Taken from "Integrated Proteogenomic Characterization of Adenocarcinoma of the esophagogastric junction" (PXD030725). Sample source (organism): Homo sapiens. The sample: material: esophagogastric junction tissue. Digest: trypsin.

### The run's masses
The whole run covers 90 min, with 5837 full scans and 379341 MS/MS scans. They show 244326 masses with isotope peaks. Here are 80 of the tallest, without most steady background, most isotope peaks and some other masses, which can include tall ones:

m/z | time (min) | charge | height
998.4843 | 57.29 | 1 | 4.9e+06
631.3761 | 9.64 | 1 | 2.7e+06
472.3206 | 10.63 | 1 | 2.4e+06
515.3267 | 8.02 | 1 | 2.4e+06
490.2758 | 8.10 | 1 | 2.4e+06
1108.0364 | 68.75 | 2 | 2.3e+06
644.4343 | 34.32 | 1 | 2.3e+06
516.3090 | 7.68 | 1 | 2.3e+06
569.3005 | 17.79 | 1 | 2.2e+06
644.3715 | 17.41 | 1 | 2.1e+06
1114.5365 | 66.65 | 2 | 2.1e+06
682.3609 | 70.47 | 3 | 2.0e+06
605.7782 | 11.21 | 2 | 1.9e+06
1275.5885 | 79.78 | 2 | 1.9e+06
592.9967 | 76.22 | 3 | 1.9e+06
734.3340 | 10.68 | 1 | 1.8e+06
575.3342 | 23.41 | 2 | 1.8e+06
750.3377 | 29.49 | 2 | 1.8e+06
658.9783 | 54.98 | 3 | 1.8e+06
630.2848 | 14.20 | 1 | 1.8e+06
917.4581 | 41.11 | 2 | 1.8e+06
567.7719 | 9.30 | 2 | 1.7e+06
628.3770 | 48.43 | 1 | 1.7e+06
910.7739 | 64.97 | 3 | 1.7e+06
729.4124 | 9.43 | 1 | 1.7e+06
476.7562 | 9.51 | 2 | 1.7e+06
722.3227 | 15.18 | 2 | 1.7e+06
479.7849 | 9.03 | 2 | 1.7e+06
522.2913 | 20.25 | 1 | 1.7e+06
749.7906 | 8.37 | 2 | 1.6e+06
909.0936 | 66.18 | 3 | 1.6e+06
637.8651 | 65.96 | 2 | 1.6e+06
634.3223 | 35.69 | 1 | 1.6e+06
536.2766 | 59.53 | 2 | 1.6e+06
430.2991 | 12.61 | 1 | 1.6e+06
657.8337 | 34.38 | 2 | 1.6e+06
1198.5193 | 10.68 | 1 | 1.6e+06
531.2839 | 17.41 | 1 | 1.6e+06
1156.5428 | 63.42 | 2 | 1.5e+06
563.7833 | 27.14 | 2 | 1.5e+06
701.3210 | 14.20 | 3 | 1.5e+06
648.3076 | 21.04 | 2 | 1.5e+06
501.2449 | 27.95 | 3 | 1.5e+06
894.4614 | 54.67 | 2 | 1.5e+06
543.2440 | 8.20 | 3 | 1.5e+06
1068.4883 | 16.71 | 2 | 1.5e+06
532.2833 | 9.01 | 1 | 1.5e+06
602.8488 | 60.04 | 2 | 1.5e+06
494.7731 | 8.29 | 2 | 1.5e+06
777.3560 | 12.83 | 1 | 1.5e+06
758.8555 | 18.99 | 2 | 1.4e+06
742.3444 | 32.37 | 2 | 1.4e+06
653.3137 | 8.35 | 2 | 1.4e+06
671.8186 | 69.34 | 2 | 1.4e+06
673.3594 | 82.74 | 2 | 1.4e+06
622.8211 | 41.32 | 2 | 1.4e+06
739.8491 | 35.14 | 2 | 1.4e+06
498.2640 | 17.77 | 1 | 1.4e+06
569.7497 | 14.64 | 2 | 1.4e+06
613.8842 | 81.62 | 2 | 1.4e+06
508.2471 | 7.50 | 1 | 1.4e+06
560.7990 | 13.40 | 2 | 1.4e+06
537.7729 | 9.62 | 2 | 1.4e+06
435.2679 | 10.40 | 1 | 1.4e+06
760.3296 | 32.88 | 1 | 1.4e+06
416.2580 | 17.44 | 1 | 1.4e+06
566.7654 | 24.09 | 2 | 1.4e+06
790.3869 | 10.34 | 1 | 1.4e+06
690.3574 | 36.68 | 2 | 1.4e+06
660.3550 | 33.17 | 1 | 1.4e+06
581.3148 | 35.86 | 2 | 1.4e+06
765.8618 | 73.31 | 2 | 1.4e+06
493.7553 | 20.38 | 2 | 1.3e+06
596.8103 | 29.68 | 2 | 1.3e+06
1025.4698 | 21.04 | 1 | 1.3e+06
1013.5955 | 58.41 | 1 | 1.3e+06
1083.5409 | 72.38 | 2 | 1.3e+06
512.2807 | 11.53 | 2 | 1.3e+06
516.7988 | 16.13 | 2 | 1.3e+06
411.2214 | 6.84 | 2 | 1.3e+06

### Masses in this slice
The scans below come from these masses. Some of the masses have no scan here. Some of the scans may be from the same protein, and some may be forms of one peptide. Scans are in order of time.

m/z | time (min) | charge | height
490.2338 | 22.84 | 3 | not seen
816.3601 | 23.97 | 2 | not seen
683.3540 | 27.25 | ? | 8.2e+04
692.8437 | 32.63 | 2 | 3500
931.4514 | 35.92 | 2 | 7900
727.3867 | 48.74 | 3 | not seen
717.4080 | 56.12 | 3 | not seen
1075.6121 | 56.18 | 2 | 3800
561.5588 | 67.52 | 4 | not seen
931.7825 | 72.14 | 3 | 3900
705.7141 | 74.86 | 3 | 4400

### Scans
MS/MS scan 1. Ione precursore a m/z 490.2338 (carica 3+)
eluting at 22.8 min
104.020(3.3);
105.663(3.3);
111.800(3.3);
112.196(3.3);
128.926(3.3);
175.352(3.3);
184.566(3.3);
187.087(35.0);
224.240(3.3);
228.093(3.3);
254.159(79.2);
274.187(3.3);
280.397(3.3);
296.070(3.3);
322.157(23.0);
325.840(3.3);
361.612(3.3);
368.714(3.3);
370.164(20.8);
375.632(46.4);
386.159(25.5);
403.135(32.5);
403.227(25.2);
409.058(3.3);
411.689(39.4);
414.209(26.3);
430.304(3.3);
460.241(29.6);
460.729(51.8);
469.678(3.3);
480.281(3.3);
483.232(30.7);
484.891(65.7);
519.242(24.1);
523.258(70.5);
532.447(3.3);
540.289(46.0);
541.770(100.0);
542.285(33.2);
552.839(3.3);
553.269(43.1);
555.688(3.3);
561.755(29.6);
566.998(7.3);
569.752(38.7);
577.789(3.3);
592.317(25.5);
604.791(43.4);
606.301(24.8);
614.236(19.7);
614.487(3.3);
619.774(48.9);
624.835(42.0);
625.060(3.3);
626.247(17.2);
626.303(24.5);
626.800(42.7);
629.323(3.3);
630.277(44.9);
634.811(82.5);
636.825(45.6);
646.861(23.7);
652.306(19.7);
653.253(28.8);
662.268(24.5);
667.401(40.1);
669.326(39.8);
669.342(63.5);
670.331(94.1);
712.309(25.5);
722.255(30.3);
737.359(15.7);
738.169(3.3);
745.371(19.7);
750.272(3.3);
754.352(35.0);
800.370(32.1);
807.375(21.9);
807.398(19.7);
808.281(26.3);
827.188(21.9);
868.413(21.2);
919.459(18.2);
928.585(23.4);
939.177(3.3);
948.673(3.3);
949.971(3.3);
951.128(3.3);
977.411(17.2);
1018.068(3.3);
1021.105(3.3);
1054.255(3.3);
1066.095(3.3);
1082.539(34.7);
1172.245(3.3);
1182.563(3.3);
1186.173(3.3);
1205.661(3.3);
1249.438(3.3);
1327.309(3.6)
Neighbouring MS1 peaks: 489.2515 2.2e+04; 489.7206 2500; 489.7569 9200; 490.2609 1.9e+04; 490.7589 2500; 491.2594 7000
Fragment annotation: 403.23 (y3+), 460.24 (y7++), 523.26 (y4-NH3+), 540.29 (y4+), 541.77 (y8++), 626.30 (y9-NH3++), 634.81 (y9++), 652.31 (y5-NH3+), 669.33 (y5+), 670.33 (y10++), 800.37 (b6+), 919.46 (y7+), 1082.54 (y8+)
Assignment: EAWYIHEHVER (prob. 99%)
Protein: Molybdate-anion transporter (MFSD5, Q6N075)

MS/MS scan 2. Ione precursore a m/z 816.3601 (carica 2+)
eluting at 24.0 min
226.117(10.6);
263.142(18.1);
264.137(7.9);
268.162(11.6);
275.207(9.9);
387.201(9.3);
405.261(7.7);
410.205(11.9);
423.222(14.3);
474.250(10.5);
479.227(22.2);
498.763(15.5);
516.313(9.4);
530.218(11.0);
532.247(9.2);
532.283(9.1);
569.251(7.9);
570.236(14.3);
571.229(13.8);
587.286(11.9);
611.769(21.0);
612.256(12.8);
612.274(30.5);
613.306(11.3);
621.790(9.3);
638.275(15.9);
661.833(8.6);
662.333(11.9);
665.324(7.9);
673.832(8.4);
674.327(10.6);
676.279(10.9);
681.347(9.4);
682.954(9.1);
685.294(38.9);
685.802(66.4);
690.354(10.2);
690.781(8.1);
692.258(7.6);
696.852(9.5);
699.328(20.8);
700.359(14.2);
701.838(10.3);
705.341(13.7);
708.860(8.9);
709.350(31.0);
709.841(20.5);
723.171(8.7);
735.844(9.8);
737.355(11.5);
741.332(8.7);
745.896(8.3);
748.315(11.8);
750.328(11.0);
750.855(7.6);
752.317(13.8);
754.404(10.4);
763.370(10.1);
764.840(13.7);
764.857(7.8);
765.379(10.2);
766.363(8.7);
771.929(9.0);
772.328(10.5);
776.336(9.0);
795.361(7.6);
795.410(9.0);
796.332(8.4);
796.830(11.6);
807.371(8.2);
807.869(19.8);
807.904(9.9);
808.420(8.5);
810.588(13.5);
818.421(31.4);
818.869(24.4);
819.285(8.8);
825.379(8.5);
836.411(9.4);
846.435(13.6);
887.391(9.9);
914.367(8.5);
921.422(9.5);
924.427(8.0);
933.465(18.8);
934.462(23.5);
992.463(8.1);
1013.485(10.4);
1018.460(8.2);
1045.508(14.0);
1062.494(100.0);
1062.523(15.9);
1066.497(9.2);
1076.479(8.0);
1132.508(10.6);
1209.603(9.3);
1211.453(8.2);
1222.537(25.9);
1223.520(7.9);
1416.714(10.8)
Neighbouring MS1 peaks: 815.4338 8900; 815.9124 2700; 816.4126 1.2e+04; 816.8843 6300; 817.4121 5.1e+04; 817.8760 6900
Fragment annotation: 263.14 (b2+), 275.21 (y2+), 410.21 (b3+), 570.24 (b4+), 611.77 (y10++), 612.27 (y10++ 13C), 685.29 (y11++), 796.33 (b6+), 807.37 (p-H2O++), 807.87 (p-NH3++), 836.41 (y7+), 1062.49 (y9+), 1222.54 (y10+)
Assignment: YVFC(+57.02)PETTDDEKK (prob. 90%)
Protein: Rab5 GDP/GTP exchange factor (RABGEF1, Q9UJ41)

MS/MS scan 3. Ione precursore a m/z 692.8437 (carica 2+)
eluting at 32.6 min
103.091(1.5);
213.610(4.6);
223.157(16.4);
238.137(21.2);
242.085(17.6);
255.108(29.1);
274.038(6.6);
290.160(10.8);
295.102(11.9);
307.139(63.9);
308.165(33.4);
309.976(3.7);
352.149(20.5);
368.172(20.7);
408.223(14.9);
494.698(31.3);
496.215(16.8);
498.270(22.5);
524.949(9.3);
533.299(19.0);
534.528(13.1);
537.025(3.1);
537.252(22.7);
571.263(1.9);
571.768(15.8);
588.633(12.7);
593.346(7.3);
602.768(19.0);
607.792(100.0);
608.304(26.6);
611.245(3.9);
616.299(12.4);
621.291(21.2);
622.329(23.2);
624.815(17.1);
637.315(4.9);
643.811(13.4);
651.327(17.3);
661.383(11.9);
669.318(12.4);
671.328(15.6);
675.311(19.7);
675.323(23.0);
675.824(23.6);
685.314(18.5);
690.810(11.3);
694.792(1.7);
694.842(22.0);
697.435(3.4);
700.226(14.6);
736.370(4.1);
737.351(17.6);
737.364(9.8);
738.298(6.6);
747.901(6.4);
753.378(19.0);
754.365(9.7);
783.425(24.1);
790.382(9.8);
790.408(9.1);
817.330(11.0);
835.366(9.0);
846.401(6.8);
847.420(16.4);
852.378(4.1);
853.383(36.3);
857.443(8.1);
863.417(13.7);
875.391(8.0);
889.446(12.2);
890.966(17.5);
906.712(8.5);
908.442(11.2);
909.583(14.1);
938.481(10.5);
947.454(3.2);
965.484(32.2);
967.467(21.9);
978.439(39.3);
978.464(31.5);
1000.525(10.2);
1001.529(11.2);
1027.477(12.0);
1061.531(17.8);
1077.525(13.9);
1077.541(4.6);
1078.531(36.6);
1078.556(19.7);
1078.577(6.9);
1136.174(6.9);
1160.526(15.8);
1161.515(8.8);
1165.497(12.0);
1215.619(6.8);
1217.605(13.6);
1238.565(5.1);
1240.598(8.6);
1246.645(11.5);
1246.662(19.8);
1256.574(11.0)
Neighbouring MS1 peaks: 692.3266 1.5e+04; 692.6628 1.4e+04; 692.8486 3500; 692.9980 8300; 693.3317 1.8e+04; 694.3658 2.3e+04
Fragment annotation: 290.16 (b3-H2O+), 307.14 (y2+), 607.79 (y10++), 737.36 (b7+), 835.37 (b8-NH3+), 846.40 (y7-NH3+), 852.38 (b8+), 863.42 (y7+), 947.45 (b9-H2O+), 965.48 (b9+), 978.46 (y8+), 1061.53 (b10-NH3+), 1077.53 (y9+), 1078.56 (b10+), 1238.57 (b11+)
Assignment: GIHVDQSDLLC(+57.02)K (prob. 99%)
Protein: Rab5 GDP/GTP exchange factor (RABGEF1, Q9UJ41)

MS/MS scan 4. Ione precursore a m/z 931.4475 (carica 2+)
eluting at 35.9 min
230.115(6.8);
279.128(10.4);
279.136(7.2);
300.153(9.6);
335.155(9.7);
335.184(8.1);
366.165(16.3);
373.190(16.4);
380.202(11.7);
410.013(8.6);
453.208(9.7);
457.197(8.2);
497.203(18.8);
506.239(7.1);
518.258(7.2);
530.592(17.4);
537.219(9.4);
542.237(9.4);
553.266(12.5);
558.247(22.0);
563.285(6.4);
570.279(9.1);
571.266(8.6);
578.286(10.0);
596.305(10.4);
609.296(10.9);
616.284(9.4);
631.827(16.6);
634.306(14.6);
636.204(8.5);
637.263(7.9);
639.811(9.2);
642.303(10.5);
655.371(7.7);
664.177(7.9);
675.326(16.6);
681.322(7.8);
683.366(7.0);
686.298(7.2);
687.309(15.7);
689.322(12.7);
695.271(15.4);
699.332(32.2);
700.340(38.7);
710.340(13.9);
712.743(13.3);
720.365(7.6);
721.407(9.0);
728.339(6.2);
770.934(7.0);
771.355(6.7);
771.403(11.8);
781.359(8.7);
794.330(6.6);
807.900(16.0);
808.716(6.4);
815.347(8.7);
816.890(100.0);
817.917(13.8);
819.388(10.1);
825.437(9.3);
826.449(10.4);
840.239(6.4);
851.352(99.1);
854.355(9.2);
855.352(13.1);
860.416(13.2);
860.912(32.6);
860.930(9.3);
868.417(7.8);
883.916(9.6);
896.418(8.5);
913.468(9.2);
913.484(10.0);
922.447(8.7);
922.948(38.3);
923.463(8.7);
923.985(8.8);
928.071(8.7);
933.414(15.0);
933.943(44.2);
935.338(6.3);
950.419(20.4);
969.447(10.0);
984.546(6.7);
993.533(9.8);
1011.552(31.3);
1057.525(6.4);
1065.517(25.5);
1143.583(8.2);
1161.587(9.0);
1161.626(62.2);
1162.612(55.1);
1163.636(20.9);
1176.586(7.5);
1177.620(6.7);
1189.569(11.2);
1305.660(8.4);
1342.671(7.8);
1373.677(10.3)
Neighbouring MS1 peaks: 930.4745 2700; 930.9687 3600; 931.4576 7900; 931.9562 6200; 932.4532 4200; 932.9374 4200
Fragment annotation: 230.12 (b3+), 453.21 (b6-H2O+), 558.25 (b7+), 616.28 (y6-H2O+), 634.31 (y6+), 686.30 (b8+), 794.33 (y7+), 807.90 (y16-H2O++), 816.89 (y16++), 851.35 (y8+), 860.42 (y17++), 922.45 (p-H2O++), 922.95 (p-NH3++), 933.41 (y9-NH3+), 950.42 (y9+), 993.53 (b11-H2O+), 1011.55 (b11+), 1176.59 (y11+), 1373.68 (y13-H2O+)
Assignment: AASPSGSQLLVGC(+57.02)EDGSVK (prob. 90%)
Protein: U3 small nucleolar RNA-associated protein 4 homolog (UTP4, Q969X6)

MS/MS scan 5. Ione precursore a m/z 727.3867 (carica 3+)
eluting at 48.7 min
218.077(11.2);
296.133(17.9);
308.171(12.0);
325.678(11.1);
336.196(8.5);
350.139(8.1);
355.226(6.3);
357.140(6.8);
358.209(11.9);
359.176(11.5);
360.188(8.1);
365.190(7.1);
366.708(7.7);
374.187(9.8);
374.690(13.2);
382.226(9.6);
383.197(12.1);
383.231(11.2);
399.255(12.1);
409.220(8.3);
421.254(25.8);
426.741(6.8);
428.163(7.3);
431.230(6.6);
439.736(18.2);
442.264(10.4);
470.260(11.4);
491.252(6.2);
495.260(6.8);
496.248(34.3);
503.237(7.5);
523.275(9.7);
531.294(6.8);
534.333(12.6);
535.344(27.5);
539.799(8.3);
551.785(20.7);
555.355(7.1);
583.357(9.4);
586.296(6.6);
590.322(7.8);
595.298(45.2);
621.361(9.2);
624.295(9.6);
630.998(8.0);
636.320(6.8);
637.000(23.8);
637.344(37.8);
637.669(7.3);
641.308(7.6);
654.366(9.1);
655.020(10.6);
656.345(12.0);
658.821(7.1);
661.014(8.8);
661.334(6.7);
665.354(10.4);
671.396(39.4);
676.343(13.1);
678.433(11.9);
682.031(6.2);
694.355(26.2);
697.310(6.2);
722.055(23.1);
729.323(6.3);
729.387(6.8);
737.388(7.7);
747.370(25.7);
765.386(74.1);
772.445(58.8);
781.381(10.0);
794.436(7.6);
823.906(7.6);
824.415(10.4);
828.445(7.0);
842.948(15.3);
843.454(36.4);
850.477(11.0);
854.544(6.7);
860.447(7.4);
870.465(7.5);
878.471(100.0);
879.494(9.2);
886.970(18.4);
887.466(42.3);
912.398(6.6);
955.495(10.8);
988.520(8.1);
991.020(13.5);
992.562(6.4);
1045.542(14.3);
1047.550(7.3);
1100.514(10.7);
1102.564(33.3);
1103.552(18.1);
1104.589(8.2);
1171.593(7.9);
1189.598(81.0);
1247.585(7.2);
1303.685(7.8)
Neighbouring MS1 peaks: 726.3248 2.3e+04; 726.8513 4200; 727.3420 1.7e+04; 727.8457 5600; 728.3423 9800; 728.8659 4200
Fragment annotation: 296.13 (int AHS), 308.17 (int VAH), 374.19 (b8-H2O++), 383.20 (b8++), 383.23 (int PTAL), 409.22 (b4+), 421.25 (y3+), 439.74 (b9++), 496.25 (b5+), 523.28 (y9++), 534.33 (y4+), 539.80 (b11++), 551.79 (y10++), 586.30 (y11-H2O++), 595.30 (y11++), 637.00 (y18+++), 654.37 (y5-NH3+), 671.40 (y5+), 676.34 (b7-H2O+), 694.36 (b7+), 737.39 (a8+), 747.37 (b8-H2O+), 765.39 (b8+), 772.45 (y6+), 794.44 (y15++), 823.91 (b17++), 824.42 (b17++ 13C), 842.95 (y16++), 850.48 (a9+), 860.45 (b9-H2O+), 878.47 (b9+), 887.47 (y7+), 988.52 (y8+), 1045.54 (y9+), 1102.56 (y10+), 1171.59 (y11-H2O+), 1189.60 (y11+)
Assignment: TVAHSPTALISGGTDTHLVFR (prob. 99%)
Protein: U3 small nucleolar RNA-associated protein 4 homolog (UTP4, Q969X6)

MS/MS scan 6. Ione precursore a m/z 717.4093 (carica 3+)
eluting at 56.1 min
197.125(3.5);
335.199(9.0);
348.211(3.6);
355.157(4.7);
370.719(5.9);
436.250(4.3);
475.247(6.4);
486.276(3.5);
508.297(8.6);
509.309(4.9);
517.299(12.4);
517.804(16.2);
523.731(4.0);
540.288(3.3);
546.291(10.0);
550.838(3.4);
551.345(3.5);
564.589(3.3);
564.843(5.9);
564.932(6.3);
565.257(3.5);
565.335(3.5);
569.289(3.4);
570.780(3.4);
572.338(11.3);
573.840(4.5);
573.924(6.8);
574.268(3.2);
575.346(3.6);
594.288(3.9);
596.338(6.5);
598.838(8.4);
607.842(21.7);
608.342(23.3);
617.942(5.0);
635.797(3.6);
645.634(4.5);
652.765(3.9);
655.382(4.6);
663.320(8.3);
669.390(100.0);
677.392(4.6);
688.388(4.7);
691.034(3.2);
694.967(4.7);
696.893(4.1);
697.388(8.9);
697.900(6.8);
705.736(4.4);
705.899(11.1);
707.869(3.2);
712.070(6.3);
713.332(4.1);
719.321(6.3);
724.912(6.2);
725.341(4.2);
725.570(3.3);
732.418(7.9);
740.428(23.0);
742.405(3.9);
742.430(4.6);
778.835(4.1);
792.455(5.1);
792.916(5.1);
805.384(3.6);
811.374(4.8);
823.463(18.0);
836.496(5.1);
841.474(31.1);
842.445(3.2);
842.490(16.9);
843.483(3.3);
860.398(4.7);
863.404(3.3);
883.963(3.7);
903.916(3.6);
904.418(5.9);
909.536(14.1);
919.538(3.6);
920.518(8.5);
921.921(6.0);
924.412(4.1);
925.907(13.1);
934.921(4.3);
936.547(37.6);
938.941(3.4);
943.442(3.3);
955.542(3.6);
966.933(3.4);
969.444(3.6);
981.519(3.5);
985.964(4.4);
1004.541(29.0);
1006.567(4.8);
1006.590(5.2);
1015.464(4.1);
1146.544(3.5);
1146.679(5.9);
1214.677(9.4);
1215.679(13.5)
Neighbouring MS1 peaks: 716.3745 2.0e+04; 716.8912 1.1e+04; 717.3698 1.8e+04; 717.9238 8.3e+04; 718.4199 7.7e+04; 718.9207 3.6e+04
Fragment annotation: 335.20 (y6++), 348.21 (b6++), 355.16 (int PEQ), 370.72 (y7++), 508.30 (b9-H2O++), 517.30 (b9++), 546.29 (int PIYTA), 564.84 (b10-H2O++), 565.34 (b10-NH3++), 572.34 (y5+), 573.84 (b10++), 598.84 (y11-H2O++), 607.84 (y11++), 608.34 (y11++ 13C), 655.38 (b11++), 669.39 (y6+), 677.39 (b6-H2O+), 696.89 (b12-H2O++), 697.39 (b12-NH3++), 705.90 (b12++), 732.42 (b13-H2O++), 740.43 (y7+), 823.46 (b7+), 841.47 (y8+), 919.54 (b8-NH3+), 936.55 (b8+), 1004.54 (y9+), 1146.68 (b10+), 1214.68 (y11+), 1215.68 (y11+ 13C)
Assignment: QLVKPEQLPIYTAPPLQSK (prob. 99%)
Protein: MICOS complex subunit MIC27 (APOOL, Q6UXV4)

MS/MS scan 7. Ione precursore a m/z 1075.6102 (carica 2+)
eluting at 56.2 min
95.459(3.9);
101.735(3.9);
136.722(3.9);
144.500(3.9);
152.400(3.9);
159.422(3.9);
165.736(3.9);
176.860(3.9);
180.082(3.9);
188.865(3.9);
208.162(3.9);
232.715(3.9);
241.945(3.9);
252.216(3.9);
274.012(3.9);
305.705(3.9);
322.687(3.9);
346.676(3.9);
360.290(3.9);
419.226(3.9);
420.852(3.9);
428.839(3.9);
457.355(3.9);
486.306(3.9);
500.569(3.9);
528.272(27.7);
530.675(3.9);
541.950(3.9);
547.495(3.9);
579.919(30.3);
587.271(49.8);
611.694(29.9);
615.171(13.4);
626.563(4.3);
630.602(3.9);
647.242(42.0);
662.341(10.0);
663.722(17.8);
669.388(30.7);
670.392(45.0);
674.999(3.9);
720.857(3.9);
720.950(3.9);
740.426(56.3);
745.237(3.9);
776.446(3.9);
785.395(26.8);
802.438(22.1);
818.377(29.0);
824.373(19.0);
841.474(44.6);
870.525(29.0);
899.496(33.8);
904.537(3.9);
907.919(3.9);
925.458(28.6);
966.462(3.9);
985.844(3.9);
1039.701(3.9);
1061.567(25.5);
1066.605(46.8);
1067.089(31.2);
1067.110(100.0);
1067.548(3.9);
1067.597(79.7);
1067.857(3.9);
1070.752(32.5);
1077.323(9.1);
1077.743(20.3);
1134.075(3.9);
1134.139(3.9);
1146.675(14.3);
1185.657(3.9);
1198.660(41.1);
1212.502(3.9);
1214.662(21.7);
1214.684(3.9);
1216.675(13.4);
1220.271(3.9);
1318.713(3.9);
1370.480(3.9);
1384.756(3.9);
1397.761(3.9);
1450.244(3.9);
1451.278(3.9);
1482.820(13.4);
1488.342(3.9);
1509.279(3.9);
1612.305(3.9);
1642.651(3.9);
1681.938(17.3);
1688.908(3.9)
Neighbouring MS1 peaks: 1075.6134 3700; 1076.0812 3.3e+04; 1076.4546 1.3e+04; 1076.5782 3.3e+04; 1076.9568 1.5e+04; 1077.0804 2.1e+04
The same neutral mass as scan 6, in a different charge state and at about the same time. The peaks in common include that scan's b10+, y6+, y7+, y8+ and y11+.
Fragment annotation: 669.39 (y6+), 740.43 (y7+), 841.47 (y8+), 1066.61 (p-H2O++), 1067.11 (p-NH3++), 1146.68 (b10+), 1214.68 (y11+), 1681.94 (y15+)
Assignment: QLVKPEQLPIYTAPPLQSK (prob. 90%)
Protein: MICOS complex subunit MIC27 (APOOL, Q6UXV4)

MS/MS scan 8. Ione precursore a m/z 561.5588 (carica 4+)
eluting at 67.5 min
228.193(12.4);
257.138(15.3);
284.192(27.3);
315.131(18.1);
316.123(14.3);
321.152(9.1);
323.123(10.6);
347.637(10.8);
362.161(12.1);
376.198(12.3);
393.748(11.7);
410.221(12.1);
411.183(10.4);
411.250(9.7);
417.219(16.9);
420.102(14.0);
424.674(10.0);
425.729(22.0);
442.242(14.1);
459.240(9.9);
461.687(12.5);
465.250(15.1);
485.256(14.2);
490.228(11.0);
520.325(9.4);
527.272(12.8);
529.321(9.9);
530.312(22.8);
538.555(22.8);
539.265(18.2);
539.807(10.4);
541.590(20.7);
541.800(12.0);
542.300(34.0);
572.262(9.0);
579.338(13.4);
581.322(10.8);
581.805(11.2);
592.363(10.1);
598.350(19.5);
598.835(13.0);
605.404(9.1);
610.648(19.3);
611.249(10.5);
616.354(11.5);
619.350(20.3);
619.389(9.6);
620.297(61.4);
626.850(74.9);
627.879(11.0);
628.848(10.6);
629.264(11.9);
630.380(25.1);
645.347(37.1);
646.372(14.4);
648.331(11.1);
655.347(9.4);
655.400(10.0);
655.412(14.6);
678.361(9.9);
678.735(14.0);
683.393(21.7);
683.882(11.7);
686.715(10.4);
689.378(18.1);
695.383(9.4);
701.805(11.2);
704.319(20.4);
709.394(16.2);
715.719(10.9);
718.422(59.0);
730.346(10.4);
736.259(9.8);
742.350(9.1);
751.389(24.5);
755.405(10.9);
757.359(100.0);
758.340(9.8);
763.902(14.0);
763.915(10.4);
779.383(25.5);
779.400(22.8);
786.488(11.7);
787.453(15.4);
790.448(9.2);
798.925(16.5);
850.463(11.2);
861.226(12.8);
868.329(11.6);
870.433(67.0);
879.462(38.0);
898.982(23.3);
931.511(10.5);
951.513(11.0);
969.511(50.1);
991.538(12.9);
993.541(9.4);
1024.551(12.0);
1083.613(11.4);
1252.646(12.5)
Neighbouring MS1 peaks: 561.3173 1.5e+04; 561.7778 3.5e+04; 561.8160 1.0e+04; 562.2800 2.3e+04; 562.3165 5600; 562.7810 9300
Fragment annotation: 485.26 (y8++), 541.80 (y9++), 581.32 (b11++), 598.35 (y10++), 619.35 (int PLHSLA), 620.30 (y5+), 626.85 (y11++), 645.35 (y17+++), 683.39 (y12++), 718.42 (b7+), 757.36 (y6+), 798.93 (y14++), 870.43 (y7+), 898.98 (y16++), 951.51 (y8-H2O+), 969.51 (y8+), 991.54 (b9+)
Assignment: VPLHSLAC(+57.02)LGLLVLHDSDRK (prob. 99%)
Protein: Molybdate-anion transporter (MFSD5, Q6N075)

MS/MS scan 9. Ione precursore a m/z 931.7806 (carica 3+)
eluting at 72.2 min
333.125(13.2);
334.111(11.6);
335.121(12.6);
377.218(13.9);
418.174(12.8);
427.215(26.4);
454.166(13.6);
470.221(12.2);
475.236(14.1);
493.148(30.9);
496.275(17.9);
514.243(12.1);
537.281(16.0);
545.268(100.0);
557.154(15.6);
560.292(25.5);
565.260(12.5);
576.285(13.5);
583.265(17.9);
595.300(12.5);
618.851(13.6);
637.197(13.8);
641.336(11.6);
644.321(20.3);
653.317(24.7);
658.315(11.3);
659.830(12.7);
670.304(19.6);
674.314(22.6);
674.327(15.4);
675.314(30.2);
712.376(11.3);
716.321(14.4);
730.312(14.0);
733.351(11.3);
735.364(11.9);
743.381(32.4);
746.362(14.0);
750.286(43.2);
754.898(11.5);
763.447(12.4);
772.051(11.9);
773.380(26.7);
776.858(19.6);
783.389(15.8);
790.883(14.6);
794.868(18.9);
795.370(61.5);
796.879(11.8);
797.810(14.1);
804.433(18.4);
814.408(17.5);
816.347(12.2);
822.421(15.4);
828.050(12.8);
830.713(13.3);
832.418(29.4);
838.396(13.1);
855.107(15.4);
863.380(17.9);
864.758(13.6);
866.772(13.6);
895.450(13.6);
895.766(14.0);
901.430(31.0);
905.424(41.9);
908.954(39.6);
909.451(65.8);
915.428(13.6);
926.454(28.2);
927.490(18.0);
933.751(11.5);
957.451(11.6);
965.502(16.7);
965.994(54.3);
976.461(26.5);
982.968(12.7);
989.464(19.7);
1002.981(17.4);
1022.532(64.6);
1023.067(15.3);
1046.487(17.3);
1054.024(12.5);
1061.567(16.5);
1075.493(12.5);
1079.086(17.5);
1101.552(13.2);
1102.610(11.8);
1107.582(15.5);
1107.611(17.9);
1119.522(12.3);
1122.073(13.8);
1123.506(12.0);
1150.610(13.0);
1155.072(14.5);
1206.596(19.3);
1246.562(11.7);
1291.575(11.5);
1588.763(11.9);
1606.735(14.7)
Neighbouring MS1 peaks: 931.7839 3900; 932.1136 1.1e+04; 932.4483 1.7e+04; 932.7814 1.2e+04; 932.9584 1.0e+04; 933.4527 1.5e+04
Fragment annotation: 333.13 (b3+), 493.15 (b4+), 637.20 (b6+), 712.38 (y12++), 750.29 (b7+), 822.42 (y14++), 863.38 (b8+), 864.76 (y23+++), 909.45 (y16++), 965.99 (y17++), 976.46 (b9+), 1022.53 (y18++), 1046.49 (b19-H2O++), 1079.09 (y19++), 1107.58 (y20++)
Assignment: NSMC(+57.02)SGLIISSGYQ(+0.98)C(+57.02)THVLPILEGR (prob. 80%)
Protein: Actin-related protein 5 (ACTR5, Q9H9F9), if the peptide is right

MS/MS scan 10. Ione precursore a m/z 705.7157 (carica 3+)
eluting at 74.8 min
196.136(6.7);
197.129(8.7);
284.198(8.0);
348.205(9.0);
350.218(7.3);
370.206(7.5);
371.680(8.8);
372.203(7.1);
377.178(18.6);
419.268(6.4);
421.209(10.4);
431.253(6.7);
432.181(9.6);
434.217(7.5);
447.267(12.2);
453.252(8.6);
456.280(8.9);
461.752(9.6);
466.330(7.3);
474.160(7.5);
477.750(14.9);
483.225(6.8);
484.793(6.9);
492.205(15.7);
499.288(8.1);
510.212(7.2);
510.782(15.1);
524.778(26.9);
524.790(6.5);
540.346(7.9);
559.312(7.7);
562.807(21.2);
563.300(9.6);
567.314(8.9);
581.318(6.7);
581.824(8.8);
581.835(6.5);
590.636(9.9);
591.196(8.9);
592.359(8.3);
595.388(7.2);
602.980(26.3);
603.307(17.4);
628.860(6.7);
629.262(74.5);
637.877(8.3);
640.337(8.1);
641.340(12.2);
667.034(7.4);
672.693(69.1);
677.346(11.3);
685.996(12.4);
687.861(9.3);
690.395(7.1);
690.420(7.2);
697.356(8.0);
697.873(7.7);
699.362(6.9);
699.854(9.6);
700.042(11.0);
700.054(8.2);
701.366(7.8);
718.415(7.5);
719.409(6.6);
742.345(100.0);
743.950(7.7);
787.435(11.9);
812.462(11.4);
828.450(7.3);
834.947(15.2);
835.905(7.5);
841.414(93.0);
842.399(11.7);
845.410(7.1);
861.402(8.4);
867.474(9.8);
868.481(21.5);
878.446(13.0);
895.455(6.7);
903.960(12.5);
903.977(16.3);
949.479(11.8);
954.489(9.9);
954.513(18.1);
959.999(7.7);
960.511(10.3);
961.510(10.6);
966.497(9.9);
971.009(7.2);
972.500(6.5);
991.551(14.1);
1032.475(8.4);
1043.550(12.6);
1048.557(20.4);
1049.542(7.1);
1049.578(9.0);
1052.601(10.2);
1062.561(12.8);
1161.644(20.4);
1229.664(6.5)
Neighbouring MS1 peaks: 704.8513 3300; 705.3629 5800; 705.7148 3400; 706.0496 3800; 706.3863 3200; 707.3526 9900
Against scan 8, this peptide measures about 128.08 Da lighter. Shared peaks include that scan's b7+, b9+ and b11++. Moved by the same mass, divided by the ion's charge: that scan's y5+ to 492.21 (y4+ here), y7+ to 742.35 (y6+ here), y8+ to 841.41 (y7+ here), y8++ to 421.21 (y7++ here), y9++ to 477.75 (y8++ here).
Fragment annotation: 197.13 (b2+), 284.20 (int LGL), 348.21 (int PLH), 350.22 (int VLH), 371.68 (y6++), 377.18 (y3+), 421.21 (y7++), 447.27 (b4+), 477.75 (y8++), 492.21 (y4+), 524.79 (b10++), 562.81 (y10++), 581.32 (b11++), 581.82 (b11++ 13C), 628.86 (b12-H2O++), 629.26 (y5+), 637.88 (b12++), 640.34 (y17+++), 672.69 (y18+++), 699.36 (y12++), 700.04 (p-NH3+++), 718.42 (b7+), 742.35 (y6+), 743.95 (b14++), 812.46 (b15++), 834.95 (y15++), 841.41 (y7+), 878.45 (b8+), 954.49 (y8+), 960.00 (y17++), 971.01 (b18++), 991.55 (b9+), 1048.56 (b10+), 1049.58 (y9-H2O+), 1161.64 (b11+)
Assignment: VPLHSLAC(+57.02)LGLLVLHDSDR (prob. 99%)
Protein: Molybdate-anion transporter (MFSD5, Q6N075)

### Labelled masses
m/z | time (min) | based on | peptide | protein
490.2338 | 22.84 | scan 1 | EAWYIHEHVER | MFSD5
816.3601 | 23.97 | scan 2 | YVFC(+57.02)PETTDDEKK | RABGEF1
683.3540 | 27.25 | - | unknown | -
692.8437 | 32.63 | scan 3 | GIHVDQSDLLC(+57.02)K | RABGEF1
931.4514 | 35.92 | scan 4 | AASPSGSQLLVGC(+57.02)EDGSVK | UTP4
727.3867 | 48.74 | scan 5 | TVAHSPTALISGGTDTHLVFR | UTP4
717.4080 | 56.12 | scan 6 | QLVKPEQLPIYTAPPLQSK | APOOL
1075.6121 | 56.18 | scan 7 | QLVKPEQLPIYTAPPLQSK | APOOL
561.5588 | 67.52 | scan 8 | VPLHSLAC(+57.02)LGLLVLHDSDRK | MFSD5
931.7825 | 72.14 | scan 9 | NSMC(+57.02)SGLIISSGYQ(+0.98)C(+57.02)THVLPILEGR (uncertain) | ACTR5, if the peptide is right
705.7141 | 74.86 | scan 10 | VPLHSLAC(+57.02)LGLLVLHDSDR | MFSD5

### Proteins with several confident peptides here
- Scans 1, 8 and 10: 3 peptides of Molybdate-anion transporter (MFSD5, Q6N075). These scans cover residues 149-159 and 383-402 of its 450 residues.
- Scans 2 and 3: 2 peptides of Rab5 GDP/GTP exchange factor (RABGEF1, Q9UJ41). These scans cover residues 9-20 and 222-234 of its 491 residues.
- Scans 4 and 5: 2 peptides of U3 small nucleolar RNA-associated protein 4 homolog (UTP4, Q969X6). These scans cover residues 108-126 and 292-312 of its 686 residues.